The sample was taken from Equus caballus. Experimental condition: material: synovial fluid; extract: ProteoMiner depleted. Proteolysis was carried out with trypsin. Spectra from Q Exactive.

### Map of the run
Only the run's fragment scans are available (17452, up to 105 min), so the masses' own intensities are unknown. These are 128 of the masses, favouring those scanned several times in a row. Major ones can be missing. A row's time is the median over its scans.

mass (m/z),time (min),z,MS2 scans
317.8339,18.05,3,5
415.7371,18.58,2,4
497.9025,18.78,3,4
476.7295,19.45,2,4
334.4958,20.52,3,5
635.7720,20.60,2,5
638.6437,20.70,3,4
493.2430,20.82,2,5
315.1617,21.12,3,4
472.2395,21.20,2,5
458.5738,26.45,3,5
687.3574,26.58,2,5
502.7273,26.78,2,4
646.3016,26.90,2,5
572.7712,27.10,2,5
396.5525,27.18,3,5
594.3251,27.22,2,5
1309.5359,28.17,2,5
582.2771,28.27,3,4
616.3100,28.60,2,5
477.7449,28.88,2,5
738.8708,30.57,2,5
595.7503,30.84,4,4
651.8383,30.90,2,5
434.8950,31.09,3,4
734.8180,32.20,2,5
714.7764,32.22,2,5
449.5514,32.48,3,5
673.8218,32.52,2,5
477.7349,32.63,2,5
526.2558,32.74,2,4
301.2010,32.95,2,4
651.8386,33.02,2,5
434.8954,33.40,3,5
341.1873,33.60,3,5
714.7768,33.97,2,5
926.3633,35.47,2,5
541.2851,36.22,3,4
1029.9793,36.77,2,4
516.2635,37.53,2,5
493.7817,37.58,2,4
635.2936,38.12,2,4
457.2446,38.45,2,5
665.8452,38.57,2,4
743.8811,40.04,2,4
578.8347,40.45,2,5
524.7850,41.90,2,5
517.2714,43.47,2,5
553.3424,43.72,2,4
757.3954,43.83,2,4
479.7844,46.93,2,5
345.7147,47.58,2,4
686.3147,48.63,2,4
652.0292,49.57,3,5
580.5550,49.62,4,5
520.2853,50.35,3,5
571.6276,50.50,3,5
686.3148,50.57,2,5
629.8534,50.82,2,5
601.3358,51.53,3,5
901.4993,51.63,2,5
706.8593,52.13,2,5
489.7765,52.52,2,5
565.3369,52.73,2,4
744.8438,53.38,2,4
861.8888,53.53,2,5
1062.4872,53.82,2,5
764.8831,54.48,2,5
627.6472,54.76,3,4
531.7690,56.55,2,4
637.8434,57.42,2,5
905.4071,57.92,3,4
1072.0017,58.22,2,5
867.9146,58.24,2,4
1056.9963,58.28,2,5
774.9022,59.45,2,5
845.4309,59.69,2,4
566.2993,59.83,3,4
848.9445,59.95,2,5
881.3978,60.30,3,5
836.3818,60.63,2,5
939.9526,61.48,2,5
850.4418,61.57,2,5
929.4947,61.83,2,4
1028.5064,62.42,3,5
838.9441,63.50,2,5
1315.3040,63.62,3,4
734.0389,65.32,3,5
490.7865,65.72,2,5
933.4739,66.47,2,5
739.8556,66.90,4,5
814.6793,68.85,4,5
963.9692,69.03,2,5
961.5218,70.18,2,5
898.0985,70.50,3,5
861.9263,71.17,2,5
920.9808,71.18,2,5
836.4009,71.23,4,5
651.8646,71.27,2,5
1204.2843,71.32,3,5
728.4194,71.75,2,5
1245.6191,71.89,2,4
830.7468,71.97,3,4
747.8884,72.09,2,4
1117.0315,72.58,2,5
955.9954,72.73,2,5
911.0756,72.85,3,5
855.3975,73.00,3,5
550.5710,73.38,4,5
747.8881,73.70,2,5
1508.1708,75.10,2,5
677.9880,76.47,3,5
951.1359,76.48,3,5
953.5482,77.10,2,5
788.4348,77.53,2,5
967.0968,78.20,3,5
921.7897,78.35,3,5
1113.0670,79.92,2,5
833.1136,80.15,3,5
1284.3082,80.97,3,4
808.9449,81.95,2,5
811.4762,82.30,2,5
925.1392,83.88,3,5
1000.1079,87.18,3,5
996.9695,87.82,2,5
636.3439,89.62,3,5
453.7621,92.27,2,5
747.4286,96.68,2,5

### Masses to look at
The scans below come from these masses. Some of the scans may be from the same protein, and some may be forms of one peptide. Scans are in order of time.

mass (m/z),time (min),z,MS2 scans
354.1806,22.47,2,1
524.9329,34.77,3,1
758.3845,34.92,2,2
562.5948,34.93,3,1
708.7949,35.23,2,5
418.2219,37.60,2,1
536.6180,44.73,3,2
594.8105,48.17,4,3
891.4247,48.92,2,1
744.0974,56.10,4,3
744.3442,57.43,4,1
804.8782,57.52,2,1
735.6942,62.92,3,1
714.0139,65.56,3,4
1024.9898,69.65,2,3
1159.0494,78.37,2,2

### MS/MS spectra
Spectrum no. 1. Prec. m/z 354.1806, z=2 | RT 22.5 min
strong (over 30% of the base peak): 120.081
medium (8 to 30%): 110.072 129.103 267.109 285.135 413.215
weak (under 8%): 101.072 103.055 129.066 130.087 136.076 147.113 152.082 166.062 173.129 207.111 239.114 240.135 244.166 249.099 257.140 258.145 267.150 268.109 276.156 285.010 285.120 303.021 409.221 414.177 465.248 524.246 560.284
Matches: {"TVGGSMR": "55%"}
Protein: F-box protein 42 (FBXO42, A0A9L0SFW1), if the peptide is right
Identified fragments:
173.129	a2+
240.135	b3-H2O+
258.145	b3+

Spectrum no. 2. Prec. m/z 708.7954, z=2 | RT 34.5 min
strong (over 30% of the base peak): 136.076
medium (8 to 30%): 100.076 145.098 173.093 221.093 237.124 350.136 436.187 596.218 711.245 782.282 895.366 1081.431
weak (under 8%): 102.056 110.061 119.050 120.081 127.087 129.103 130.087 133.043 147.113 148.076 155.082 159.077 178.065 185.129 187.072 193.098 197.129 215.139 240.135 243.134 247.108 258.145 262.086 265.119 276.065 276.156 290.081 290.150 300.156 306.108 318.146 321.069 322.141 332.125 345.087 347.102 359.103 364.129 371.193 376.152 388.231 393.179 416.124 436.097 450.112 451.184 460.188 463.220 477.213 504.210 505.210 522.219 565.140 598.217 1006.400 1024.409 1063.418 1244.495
Matches: {"ATYGELADC[Carbamidomethyl]C[Carbamidomethyl]EK": "99%"}
Protein: Albumin (ALB, P35747)
Identified fragments:
102.056	immonium E
129.103	y1-H2O+
130.087	y1-NH3+
133.043	immonium C(cam)
136.076	immonium Y
145.098	a2+
147.113	y1+
155.082	b2-H2O+
159.077	int GE-CO
173.093	b2+
185.129	int LA
187.072	int GE
193.098	int YG-CO
215.139	int EL-CO
221.093	int YG
237.124	int TY-CO
243.134	int EL
247.108	int TY-H2O
258.145	y2-H2O+
262.086	int C[Carbamidomethyl]E-CO
265.119	int TY
276.065	int DC[Carbamidomethyl]
276.156	y2+
290.081	int C[Carbamidomethyl]E
300.156	int GEL
318.146	b3-H2O+
321.069	int C[Carbamidomethyl]C[Carbamidomethyl]
322.141	int TYG
332.125	int YGE-H2O
347.102	int ADC[Carbamidomethyl]
350.136	int YGE
371.193	int GELA
393.179	b4+
436.097	int DC[Carbamidomethyl]C[Carbamidomethyl]
436.187	y3+
450.112	int C[Carbamidomethyl]C[Carbamidomethyl]E
451.184	int TYGE
460.188	int LADC[Carbamidomethyl]
463.220	int YGEL
504.210	b5-H2O+
522.219	b5+
565.140	int DC[Carbamidomethyl]C[Carbamidomethyl]E
596.218	y4+
711.245	y5+
782.282	y6+
895.366	y7+
1006.400	y8-H2O+
1024.409	y8+
1063.418	y9-H2O+
1081.431	y9+
1244.495	y10+

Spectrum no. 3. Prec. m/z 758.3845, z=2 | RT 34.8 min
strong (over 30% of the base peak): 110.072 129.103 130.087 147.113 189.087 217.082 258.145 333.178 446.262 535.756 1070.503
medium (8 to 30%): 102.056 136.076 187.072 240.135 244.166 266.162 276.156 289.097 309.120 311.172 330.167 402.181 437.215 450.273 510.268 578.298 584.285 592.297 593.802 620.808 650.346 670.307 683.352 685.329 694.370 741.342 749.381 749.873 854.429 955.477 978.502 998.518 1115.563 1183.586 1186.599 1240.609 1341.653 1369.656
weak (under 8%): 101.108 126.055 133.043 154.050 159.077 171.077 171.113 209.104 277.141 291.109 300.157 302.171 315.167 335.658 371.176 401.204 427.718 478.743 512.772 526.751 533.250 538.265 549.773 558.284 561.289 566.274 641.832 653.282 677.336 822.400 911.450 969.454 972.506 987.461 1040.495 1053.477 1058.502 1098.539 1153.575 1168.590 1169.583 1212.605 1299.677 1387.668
Matches: {"SEIAHRFNDLGEK": "99%"}
Protein: Albumin (ALB, P35747)
Identified fragments:
101.108	immonium K
102.056	immonium E
110.072	immonium H
129.103	y1-H2O+
130.087	y1-NH3+
147.113	y1+
159.077	int GE-CO
171.113	int LG
187.072	int GE
189.087	a2+
209.104	int AH
217.082	b2+
258.145	y2-H2O+
276.156	y2+
300.157	int LGE
302.171	a3+
315.167	y3-H2O+
330.167	b3+
333.178	y3+
401.204	b4+
446.262	y4+
510.268	a5+
526.751	b9-H2O++
533.250	int RFND
535.756	b9++
538.265	b5+
549.773	y9-NH3++
558.284	y9++
561.289	y5+
592.297	b10++
593.802	y10++
620.808	b11++
641.832	y11-NH3++
650.346	y11++
677.336	b6-NH3+
685.329	b12++
694.370	b6+
749.381	p-H2O++
749.873	p-NH3++
822.400	y7+
955.477	b8+
978.502	y8+
1053.477	b9-NH3+
1070.503	b9+
1098.539	y9-NH3+
1115.563	y9+
1168.590	y10-H2O+
1169.583	y10-NH3+
1183.586	b10+
1186.599	y10+
1240.609	b11+
1299.677	y11+
1341.653	a12+
1369.656	b12+

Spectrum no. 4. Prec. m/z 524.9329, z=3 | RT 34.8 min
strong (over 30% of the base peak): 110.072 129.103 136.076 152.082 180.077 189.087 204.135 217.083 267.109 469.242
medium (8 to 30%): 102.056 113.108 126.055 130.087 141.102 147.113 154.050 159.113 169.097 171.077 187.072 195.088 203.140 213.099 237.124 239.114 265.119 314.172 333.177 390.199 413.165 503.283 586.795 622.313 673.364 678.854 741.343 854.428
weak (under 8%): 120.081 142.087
Relative to scan 3, this peptide measures about 57.02 Da heavier. Shared peaks include scan 3's b2+ and y1+. Moved by the same mass, divided by the ion's charge: scan 3's y2+ to 333.177, y3+ to 390.199, y4+ to 503.283, y9++ to 586.795, y10++ to 622.313.
Matches: {"SEIAHRFNDLGE[Carbamidomethyl]K": "75%"}
Protein: Albumin (ALB, P35747), if the peptide is right
Identified fragments:
102.056	immonium E
110.072	immonium H
120.081	immonium F
129.103	y1-H2O+
130.087	y1-NH3+
147.113	y1+
189.087	a2+
217.083	b2+
314.172	int EIA
333.177	y2+
390.199	y3+
503.283	y4+
586.795	y9++
622.313	y10++
678.854	y11++

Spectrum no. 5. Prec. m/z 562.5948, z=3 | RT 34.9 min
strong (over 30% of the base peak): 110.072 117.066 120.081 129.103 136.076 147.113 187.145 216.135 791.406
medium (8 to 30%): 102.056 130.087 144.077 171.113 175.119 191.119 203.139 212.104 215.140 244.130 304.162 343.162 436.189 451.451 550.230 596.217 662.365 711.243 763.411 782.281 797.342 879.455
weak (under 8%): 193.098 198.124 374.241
Against scan 2, this peptide measures about 269.19 Da heavier. The peaks in common include that scan's y1+, y3+, y4+, y5+ and y6+. Shifted by that mass: that scan's b4+ to 662.365 (b6+ here), b5+ to 791.406 (b7+ here).
Matches: {"LRATYGELADC[Carbamidomethyl]C[Carbamidomethyl]EK": "99%"}
Protein: Albumin (ALB, P35747)
Identified fragments:
102.056	immonium E
129.103	y1-H2O+
130.087	y1-NH3+
136.076	immonium Y
147.113	y1+
436.189	y3+
596.217	y4+
662.365	b6+
711.243	y5+
763.411	a7+
782.281	y6+
791.406	b7+

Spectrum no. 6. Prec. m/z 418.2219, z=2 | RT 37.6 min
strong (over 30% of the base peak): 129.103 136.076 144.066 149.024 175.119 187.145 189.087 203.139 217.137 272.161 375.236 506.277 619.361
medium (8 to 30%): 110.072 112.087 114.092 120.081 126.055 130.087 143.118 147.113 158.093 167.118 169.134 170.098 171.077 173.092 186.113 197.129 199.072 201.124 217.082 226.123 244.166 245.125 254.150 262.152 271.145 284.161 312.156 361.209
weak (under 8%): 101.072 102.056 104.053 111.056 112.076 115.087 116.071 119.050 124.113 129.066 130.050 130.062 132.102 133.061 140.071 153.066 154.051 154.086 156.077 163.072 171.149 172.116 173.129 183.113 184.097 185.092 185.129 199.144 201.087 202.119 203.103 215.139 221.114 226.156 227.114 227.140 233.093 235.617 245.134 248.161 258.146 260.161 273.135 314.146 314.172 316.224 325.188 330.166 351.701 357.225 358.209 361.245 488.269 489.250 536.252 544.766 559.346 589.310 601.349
Matches: {"DTLMISR": "85%"}
Identified fragments:
104.053	immonium M
112.087	immonium R-NH3
158.093	y1-NH3+
175.119	y1+
189.087	a2+
199.072	b2-H2O+
217.082	b2+
245.125	y2-NH3+
262.152	y2+
312.156	b3-H2O+
330.166	b3+
351.701	y6-H2O++
357.225	y3-H2O+
358.209	y3-NH3+
375.236	y3+
488.269	y4-H2O+
489.250	y4-NH3+
506.277	y4+
601.349	y5-H2O+
619.361	y5+

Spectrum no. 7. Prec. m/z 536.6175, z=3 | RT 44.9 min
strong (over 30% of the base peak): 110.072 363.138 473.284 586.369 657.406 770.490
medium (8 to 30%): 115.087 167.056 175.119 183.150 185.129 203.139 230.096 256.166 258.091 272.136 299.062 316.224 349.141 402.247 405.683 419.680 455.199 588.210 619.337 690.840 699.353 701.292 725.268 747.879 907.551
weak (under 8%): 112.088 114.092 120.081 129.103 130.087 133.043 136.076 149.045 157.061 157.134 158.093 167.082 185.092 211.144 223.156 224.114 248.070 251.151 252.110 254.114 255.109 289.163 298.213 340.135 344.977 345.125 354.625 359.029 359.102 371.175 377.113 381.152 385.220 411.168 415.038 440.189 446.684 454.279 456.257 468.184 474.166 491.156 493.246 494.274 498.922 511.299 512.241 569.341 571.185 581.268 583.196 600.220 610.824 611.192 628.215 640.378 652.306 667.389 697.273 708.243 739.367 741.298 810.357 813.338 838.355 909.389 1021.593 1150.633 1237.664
Matches: {"LPC[Carbamidomethyl]SENHLALALNR": "99%"}
Protein: Albumin (ALB, P35747)
Identified fragments:
110.072	immonium H
112.088	immonium R-NH3
133.043	immonium C(cam)
157.134	int LA-CO
158.093	y1-NH3+
175.119	y1+
183.150	a2+
185.129	int LA
211.144	b2+
223.156	int HL-CO
224.114	int NH-CO
230.096	int PC[Carbamidomethyl]-CO
248.070	int C[Carbamidomethyl]S
251.151	int HL
252.110	int NH
256.166	int ALA
258.091	int PC[Carbamidomethyl]
272.136	y2-NH3+
289.163	y2+
298.213	int LAL
345.125	int PC[Carbamidomethyl]S
359.102	int C[Carbamidomethyl]SE-H2O
371.175	b3+
377.113	int C[Carbamidomethyl]SE
381.152	int ENH
385.220	y3-NH3+
402.247	y3+
411.168	b7-NH3++
419.680	b7++
454.279	y8++
456.257	y4-NH3+
468.184	int SENH
473.284	y4+
474.166	int PC[Carbamidomethyl]SE
491.156	int C[Carbamidomethyl]SEN
498.922	y13+++
511.299	y9++
569.341	y5-NH3+
586.369	y5+
588.210	int PC[Carbamidomethyl]SEN
610.824	y11-NH3++
619.337	y11++
640.378	y6-NH3+
657.406	y6+
690.840	y12-NH3++
699.353	y12++
701.292	b6+
725.268	int PC[Carbamidomethyl]SENH
739.367	y13-NH3++
747.879	y13++
770.490	y7+
810.357	a7+
838.355	b7+
907.551	y8+
1021.593	y9+
1150.633	y10+
1237.664	y11+

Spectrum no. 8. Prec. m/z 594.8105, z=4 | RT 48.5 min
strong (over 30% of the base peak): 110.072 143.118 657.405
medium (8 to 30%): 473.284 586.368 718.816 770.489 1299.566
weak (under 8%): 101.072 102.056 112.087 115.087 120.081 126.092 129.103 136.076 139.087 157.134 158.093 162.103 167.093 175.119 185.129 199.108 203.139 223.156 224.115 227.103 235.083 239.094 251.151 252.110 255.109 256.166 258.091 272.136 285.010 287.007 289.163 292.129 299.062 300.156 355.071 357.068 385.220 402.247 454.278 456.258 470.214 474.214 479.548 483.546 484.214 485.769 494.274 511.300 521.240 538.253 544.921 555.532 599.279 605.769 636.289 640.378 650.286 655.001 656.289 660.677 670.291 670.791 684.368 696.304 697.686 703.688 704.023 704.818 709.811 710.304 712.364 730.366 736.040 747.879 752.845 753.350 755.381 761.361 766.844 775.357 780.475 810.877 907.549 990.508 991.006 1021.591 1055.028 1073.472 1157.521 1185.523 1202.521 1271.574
Compared with scan 7, this peptide measures about 768.38 Da heavier. Recurring here: that scan's y5+, y6+, y7+, y8+, y8++, y9+, y9++ and y13++.
Matches: {"[Carbamidomethyl]-LPESERLPC[Carbamidomethyl]SENHLALALNR": "85%"}
Protein: Albumin (ALB, P35747)
Identified fragments:
102.056	immonium E
110.072	immonium H
112.087	immonium R-NH3
143.118	a1+
157.134	int LA-CO
158.093	y1-NH3+
175.119	y1+
185.129	int LA
199.108	int PE-CO
223.156	int HL-CO
224.115	int NH-CO
227.103	int PE
251.151	int HL
252.110	int NH
256.166	int ALA
258.091	int PC[Carbamidomethyl]
272.136	y2-NH3+
289.163	y2+
385.220	y3-NH3+
402.247	y3+
454.278	y8++
456.258	y4-NH3+
473.284	y4+
511.300	y9++
586.368	y5+
599.279	int PESER
640.378	y6-NH3+
657.405	y6+
660.677	y17+++
703.688	y18+++
712.364	int PESERL
736.040	y19+++
747.879	y13++
770.489	y7+
907.549	y8+
990.508	y17++
991.006	y17++ M+1
1021.591	y9+
1055.028	y18++

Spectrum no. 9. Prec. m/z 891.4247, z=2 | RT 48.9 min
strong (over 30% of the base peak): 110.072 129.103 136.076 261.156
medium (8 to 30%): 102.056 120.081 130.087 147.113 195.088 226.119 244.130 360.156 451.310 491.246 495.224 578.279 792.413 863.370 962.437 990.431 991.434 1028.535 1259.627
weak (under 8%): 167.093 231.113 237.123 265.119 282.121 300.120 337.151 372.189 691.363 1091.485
Matches: {"[Gln->pyro-Glu]-QFTYSSGHVTLSTENK": "99%"}
Protein: Complement C5 (C5, A0A9L0RMF3)
Identified fragments:
102.056	immonium E
110.072	immonium H
120.081	immonium F
129.103	y1-H2O+
130.087	y1-NH3+
136.076	immonium Y
147.113	y1+
167.093	int GH-CO
195.088	int GH
231.113	a2+
237.123	int TY-CO
244.130	y2-NH3+
261.156	y2+
265.119	int TY
282.121	int SGH
360.156	b3+
372.189	y3-H2O+
491.246	y4+
578.279	y5+
691.363	y6+
792.413	y7+
962.437	a9+
990.431	b9+
991.434	b9+ M+1
1028.535	y9+
1091.485	b10+
1259.627	y12+

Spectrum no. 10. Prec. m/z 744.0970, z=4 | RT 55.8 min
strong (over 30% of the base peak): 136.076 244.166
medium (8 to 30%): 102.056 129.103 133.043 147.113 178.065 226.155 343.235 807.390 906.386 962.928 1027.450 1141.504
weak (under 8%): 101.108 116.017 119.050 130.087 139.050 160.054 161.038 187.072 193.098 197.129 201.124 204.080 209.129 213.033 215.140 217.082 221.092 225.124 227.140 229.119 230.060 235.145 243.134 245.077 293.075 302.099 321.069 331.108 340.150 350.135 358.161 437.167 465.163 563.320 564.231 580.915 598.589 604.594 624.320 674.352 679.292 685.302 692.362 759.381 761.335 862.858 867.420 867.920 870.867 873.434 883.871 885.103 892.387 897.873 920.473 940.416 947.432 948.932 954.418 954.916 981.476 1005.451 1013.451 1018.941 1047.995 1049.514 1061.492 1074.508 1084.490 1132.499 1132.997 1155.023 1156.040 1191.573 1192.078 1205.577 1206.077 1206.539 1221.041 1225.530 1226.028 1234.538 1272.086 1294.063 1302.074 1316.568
Matches: {"C[Carbamidomethyl]C[Carbamidomethyl]TDSLAERRPC[Carbamidomethyl]FSALELDEGYVPK": "99%"}
Protein: Albumin (ALB, P35747)
Identified fragments:
101.108	immonium K
102.056	immonium E
129.103	y1-H2O+
130.087	y1-NH3+
133.043	a1+
136.076	immonium Y
147.113	y1+
187.072	int EG
193.098	int GY-CO
197.129	int VP
201.124	int SL
215.140	int LE-CO
217.082	int TD
221.092	int GY
225.124	int LE-H2O
226.155	y2-H2O+
227.140	y2-NH3+
229.119	int LD
243.134	int LE
244.166	y2+
245.077	int DE
293.075	a2+
302.099	int DEG
321.069	b2+
340.150	int ELD-H2O
343.235	y3+
350.135	int EGY
358.161	int ELD
465.163	int DEGY
563.320	y5+
580.915	b14+++
604.594	b15+++
674.352	y6-H2O+
685.302	b17+++
692.362	y6+
761.335	b19+++
807.390	y7+
870.867	b14++
885.103	y23+++
897.873	b15-NH3++
906.386	b15++
920.473	y8+
954.418	b16-NH3++
954.916	b16-NH3++ M+1
962.928	b16++
1018.941	b17-NH3++
1027.450	b17++
1049.514	y9+
1132.499	b19-H2O++
1132.997	b19-NH3++
1141.504	b19++
1225.530	b21-H2O++
1226.028	b21-NH3++
1234.538	b21++

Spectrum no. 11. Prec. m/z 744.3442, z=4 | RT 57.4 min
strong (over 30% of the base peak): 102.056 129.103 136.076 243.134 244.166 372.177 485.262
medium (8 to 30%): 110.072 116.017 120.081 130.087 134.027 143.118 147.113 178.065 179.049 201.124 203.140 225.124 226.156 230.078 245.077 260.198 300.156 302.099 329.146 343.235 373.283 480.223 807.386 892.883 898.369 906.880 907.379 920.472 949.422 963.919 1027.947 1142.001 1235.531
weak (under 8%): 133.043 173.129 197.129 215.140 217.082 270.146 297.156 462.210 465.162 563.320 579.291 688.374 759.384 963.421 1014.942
Matches: unassigned

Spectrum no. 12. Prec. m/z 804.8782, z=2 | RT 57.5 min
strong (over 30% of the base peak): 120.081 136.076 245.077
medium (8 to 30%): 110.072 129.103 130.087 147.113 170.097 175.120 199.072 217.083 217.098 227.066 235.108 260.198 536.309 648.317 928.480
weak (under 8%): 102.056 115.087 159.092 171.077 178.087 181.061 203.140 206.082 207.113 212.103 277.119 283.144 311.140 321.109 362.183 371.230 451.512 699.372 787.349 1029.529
Matches: {"EDFSTTGTAYFEIK": "99%"}
Protein: Complement C5 (C5, A0A9L0RMF3)
Identified fragments:
102.056	a1+
120.081	immonium F
129.103	y1-H2O+
130.087	y1-NH3+
136.076	immonium Y
147.113	y1+
207.113	int FS-CO
217.083	a2+
217.098	int FS-H2O
227.066	b2-H2O+
235.108	int FS
245.077	b2+
260.198	y2+
277.119	int FE
283.144	int YF-CO
311.140	int YF
371.230	y3-H2O+
536.309	y4+
699.372	y5+
928.480	y8+
1029.529	y9+

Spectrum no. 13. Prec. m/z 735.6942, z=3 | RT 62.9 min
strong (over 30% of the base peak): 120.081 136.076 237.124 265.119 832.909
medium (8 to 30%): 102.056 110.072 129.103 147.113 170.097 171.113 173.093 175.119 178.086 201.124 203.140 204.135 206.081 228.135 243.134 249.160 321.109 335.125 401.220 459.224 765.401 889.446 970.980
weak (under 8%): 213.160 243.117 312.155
Matches: {"TYYIGAVELEWDYSPSRR": "90%"}
Protein: Ceruloplasmin (CP, F6PQ46)
Identified fragments:
102.056	immonium E
136.076	immonium Y
171.113	int IG
175.119	y1+
228.135	int GAV
237.124	a2+
243.134	int EL
265.119	b2+
765.401	y6+
832.909	y14++
889.446	y15++
970.980	y16++

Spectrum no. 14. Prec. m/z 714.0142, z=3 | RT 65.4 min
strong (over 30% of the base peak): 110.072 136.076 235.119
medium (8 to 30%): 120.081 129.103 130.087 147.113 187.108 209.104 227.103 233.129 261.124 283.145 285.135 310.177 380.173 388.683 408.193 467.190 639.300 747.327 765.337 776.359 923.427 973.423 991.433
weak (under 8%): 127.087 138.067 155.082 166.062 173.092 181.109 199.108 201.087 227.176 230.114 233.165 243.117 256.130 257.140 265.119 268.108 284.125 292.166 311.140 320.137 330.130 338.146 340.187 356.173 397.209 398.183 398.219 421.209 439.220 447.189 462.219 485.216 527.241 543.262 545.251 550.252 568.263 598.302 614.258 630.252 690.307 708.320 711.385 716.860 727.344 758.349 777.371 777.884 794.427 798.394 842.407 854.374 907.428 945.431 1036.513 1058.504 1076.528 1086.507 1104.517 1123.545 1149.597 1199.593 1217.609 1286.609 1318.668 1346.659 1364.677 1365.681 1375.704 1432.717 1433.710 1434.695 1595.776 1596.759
Matches: {"HPYFYGPELLFHAEEYK": "99%"}
Protein: Albumin (ALB, P35747)
Identified fragments:
110.072	immonium H
120.081	immonium F
127.087	int GP-CO
129.103	y1-H2O+
130.087	y1-NH3+
136.076	immonium Y
147.113	y1+
155.082	int GP
173.092	int AE-CO
181.109	int HA-CO
199.108	int PE-CO
201.087	int AE
209.104	int HA
227.103	int PE
227.176	int LL
233.129	int PY-CO
235.119	b2+
257.140	int FH-CO
261.124	int PY
283.145	int YF-CO
284.125	int GPE
285.135	int FH
292.166	y2-H2O+
310.177	y2+
311.140	int YF
320.137	int HAE-H2O
330.130	int AEE
338.146	int HAE
340.187	int PEL
356.173	int FHA
380.173	b3-H2O+
388.683	y6++
397.209	int GPEL
398.183	b3+
398.219	int LFH
408.193	int PYF
421.209	y3-H2O+
439.220	y3+
447.189	int YGPE
462.219	y7++
467.190	int HAEE
485.216	int FHAE
527.241	b4-H2O+
545.251	b4+
550.252	y4-H2O+
568.263	y4+
639.300	y5+
690.307	b5-H2O+
708.320	b5+
716.860	y12++
747.327	b6-H2O+
758.349	y6-H2O+
765.337	b6+
776.359	y6+
777.884	b13-H2O++
798.394	y13++
842.407	b14-H2O++
923.427	y7+
973.423	b8-H2O+
991.433	b8+
1036.513	y8+
1076.528	a9+
1086.507	b9-H2O+
1104.517	b9+
1149.597	y9+
1199.593	b10-H2O+
1217.609	b10+
1346.659	b11-H2O+
1364.677	b11+
1365.681	b11+ M+1
1375.704	y11+
1432.717	y12+
1433.710	y12+ M+1
1595.776	y13+

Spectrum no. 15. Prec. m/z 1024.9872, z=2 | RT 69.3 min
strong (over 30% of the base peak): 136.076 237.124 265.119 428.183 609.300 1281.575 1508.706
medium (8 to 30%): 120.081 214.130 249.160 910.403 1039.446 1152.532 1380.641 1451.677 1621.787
Matches: {"TYYIGAVELEWDYSPSR": "99%"}
Protein: Ceruloplasmin (CP, F6PQ46)
Identified fragments:
136.076	immonium Y
237.124	a2+
265.119	b2+
428.183	b3+
609.300	y5+
910.403	y7+
1039.446	y8+
1152.532	y9+
1281.575	y10+
1380.641	y11+
1451.677	y12+
1508.706	y13+
1621.787	y14+

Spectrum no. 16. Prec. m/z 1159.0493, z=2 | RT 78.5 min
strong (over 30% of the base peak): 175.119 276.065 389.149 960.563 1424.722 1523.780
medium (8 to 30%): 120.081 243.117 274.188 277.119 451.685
Matches: {"C[Carbamidomethyl]DLFEEVGEYDFQNALIVR": "90%"}
Protein: Albumin (ALB, P35747)
Identified fragments:
120.081	immonium F
175.119	y1+
274.188	y2+
276.065	b2+
277.119	int FE
389.149	b3+
960.563	y8+
1424.722	y12+
1523.780	y13+

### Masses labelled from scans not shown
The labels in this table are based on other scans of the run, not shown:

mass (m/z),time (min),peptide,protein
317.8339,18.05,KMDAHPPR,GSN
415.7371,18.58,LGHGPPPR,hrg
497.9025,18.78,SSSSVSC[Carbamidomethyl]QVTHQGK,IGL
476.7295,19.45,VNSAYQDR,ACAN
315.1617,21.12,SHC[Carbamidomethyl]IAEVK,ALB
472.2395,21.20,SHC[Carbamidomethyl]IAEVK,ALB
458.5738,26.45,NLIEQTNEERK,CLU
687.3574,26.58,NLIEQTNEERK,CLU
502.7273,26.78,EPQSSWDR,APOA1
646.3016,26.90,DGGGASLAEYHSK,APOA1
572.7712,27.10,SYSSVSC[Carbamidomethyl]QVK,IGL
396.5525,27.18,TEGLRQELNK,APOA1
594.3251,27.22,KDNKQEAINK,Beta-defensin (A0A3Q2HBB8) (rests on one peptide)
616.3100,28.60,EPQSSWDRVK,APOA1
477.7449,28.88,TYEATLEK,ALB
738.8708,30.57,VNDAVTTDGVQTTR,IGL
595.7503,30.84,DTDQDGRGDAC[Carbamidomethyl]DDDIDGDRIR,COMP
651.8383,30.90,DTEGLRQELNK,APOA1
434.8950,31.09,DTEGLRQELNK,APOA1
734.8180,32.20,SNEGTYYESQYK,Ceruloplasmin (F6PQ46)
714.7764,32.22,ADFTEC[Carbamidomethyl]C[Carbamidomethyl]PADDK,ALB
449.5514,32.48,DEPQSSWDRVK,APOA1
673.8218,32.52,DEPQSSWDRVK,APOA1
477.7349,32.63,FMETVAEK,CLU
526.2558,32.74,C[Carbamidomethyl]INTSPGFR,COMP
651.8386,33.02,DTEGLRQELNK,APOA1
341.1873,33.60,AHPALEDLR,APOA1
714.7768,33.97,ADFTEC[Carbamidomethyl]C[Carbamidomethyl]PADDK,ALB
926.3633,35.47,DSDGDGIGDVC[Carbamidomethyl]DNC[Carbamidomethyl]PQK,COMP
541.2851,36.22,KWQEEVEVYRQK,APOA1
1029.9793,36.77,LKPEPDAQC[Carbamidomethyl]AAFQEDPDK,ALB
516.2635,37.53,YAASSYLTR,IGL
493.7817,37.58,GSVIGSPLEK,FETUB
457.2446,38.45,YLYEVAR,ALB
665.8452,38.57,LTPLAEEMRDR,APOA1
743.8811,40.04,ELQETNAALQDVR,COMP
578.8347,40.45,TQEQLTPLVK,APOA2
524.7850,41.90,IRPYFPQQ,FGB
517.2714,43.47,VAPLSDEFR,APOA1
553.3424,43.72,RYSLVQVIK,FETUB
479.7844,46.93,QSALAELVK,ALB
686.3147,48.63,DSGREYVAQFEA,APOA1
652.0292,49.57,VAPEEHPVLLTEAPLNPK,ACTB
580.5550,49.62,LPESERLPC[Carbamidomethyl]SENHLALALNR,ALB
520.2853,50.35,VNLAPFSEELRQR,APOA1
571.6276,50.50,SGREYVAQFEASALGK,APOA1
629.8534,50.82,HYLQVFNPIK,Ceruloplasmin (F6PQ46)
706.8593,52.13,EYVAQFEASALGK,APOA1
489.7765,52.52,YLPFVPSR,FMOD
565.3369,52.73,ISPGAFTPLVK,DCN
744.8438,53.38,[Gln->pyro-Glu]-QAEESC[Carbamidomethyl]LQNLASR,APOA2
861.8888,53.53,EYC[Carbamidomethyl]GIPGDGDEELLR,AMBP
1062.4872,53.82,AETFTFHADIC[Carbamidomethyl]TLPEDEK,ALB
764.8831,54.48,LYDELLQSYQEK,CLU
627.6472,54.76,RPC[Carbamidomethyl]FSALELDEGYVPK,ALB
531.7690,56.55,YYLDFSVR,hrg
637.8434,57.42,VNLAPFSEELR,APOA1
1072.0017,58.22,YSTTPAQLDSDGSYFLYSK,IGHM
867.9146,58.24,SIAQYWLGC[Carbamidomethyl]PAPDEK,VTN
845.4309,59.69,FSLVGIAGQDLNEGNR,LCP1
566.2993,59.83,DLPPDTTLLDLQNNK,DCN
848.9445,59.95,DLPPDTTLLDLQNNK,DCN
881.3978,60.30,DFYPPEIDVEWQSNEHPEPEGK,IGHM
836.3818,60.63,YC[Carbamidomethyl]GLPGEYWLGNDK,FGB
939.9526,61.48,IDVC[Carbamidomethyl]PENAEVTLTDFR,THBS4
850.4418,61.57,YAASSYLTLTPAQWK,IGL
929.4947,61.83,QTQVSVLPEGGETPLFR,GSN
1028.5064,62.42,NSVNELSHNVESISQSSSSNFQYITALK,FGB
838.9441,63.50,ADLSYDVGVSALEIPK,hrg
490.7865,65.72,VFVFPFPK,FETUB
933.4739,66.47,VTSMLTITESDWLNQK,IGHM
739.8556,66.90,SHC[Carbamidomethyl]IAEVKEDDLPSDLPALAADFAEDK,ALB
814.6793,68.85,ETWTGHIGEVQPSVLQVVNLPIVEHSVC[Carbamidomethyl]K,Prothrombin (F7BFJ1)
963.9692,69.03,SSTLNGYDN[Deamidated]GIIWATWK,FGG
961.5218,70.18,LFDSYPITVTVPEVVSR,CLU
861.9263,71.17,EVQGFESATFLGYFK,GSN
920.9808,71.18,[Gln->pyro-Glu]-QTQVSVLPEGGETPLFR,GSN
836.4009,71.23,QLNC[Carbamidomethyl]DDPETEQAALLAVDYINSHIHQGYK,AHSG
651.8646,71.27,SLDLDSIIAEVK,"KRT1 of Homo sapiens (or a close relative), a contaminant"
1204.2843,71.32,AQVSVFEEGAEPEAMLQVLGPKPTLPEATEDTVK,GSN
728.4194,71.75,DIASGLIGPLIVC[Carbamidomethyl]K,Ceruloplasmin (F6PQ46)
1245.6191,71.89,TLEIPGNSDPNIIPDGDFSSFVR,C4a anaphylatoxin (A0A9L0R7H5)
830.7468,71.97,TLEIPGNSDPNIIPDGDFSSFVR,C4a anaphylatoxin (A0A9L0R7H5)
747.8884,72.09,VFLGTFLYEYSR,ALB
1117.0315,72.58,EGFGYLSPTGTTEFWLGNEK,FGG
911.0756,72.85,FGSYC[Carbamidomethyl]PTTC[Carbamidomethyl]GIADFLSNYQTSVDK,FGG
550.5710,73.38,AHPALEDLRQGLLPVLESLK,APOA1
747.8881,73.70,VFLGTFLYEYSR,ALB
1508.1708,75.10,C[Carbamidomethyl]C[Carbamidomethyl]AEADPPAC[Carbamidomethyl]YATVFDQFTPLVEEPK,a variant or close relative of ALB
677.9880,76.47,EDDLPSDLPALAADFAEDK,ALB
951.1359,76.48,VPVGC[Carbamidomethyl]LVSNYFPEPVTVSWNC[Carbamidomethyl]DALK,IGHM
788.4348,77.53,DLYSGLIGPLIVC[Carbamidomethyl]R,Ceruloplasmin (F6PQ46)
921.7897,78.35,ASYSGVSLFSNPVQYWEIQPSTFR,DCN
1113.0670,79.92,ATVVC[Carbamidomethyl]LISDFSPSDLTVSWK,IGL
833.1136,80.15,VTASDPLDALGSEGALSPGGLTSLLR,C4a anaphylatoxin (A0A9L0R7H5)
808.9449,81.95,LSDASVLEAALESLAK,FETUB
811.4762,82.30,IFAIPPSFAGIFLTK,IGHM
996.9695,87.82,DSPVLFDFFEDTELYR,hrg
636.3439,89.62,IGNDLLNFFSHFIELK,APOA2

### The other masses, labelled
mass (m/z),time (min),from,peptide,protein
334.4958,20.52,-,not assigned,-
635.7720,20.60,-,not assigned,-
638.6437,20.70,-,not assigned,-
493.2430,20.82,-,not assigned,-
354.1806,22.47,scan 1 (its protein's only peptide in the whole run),TVGGSMR (uncertain),"FBXO42, if the peptide is right (rests on one peptide)"
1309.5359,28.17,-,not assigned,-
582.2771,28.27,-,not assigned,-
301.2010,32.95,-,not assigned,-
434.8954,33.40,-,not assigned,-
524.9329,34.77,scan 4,SEIAHRFNDLGE[Carbamidomethyl]K (uncertain),"ALB, if the peptide is right"
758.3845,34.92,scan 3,SEIAHRFNDLGEK,ALB
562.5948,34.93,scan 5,LRATYGELADC[Carbamidomethyl]C[Carbamidomethyl]EK,ALB
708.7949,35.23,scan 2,ATYGELADC[Carbamidomethyl]C[Carbamidomethyl]EK,ALB
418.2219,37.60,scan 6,DTLMISR,-
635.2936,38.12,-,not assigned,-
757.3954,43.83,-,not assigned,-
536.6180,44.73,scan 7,LPC[Carbamidomethyl]SENHLALALNR,ALB
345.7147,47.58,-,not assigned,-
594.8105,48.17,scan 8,[Carbamidomethyl]-LPESERLPC[Carbamidomethyl]SENHLALALNR,ALB
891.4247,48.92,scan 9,[Gln->pyro-Glu]-QFTYSSGHVTLSTENK,Complement C5 (A0A9L0RMF3)
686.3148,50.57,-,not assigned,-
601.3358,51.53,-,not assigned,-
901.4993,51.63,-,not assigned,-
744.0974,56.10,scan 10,C[Carbamidomethyl]C[Carbamidomethyl]TDSLAERRPC[Carbamidomethyl]FSALELDEGYVPK,ALB
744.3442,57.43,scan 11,not assigned,-
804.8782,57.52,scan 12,EDFSTTGTAYFEIK,Complement C5 (A0A9L0RMF3)
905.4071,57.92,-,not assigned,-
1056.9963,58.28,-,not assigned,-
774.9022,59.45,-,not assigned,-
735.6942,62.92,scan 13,TYYIGAVELEWDYSPSRR,Ceruloplasmin (F6PQ46)
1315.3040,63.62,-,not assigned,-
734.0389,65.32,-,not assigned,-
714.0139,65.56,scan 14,HPYFYGPELLFHAEEYK,ALB
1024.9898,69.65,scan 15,TYYIGAVELEWDYSPSR,Ceruloplasmin (F6PQ46)
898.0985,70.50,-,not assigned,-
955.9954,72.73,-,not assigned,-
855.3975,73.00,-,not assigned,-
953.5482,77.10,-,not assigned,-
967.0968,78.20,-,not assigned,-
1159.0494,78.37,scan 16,C[Carbamidomethyl]DLFEEVGEYDFQNALIVR,ALB
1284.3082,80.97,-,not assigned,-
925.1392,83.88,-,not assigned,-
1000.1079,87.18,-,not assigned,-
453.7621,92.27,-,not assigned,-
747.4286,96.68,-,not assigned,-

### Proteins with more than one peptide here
- Scans 2, 3, 5, 7, 8, 10, 14 and 16: 8 peptides of Albumin (ALB, P35747). These scans cover residues 29-41, 104-117, 169-185, 415-433, 463-482 and 499-523 of its 607 residues. Scan 4 may belong here too.
- Scans 9 and 12: 2 peptides of Complement C5 (C5, A0A9L0RMF3). These scans cover residues 63-78 and 207-220 of its 1679 residues.
- Scans 13 and 15: 2 peptides of Ceruloplasmin (CP, F6PQ46). These scans cover residues 733-750 of its 1066 residues.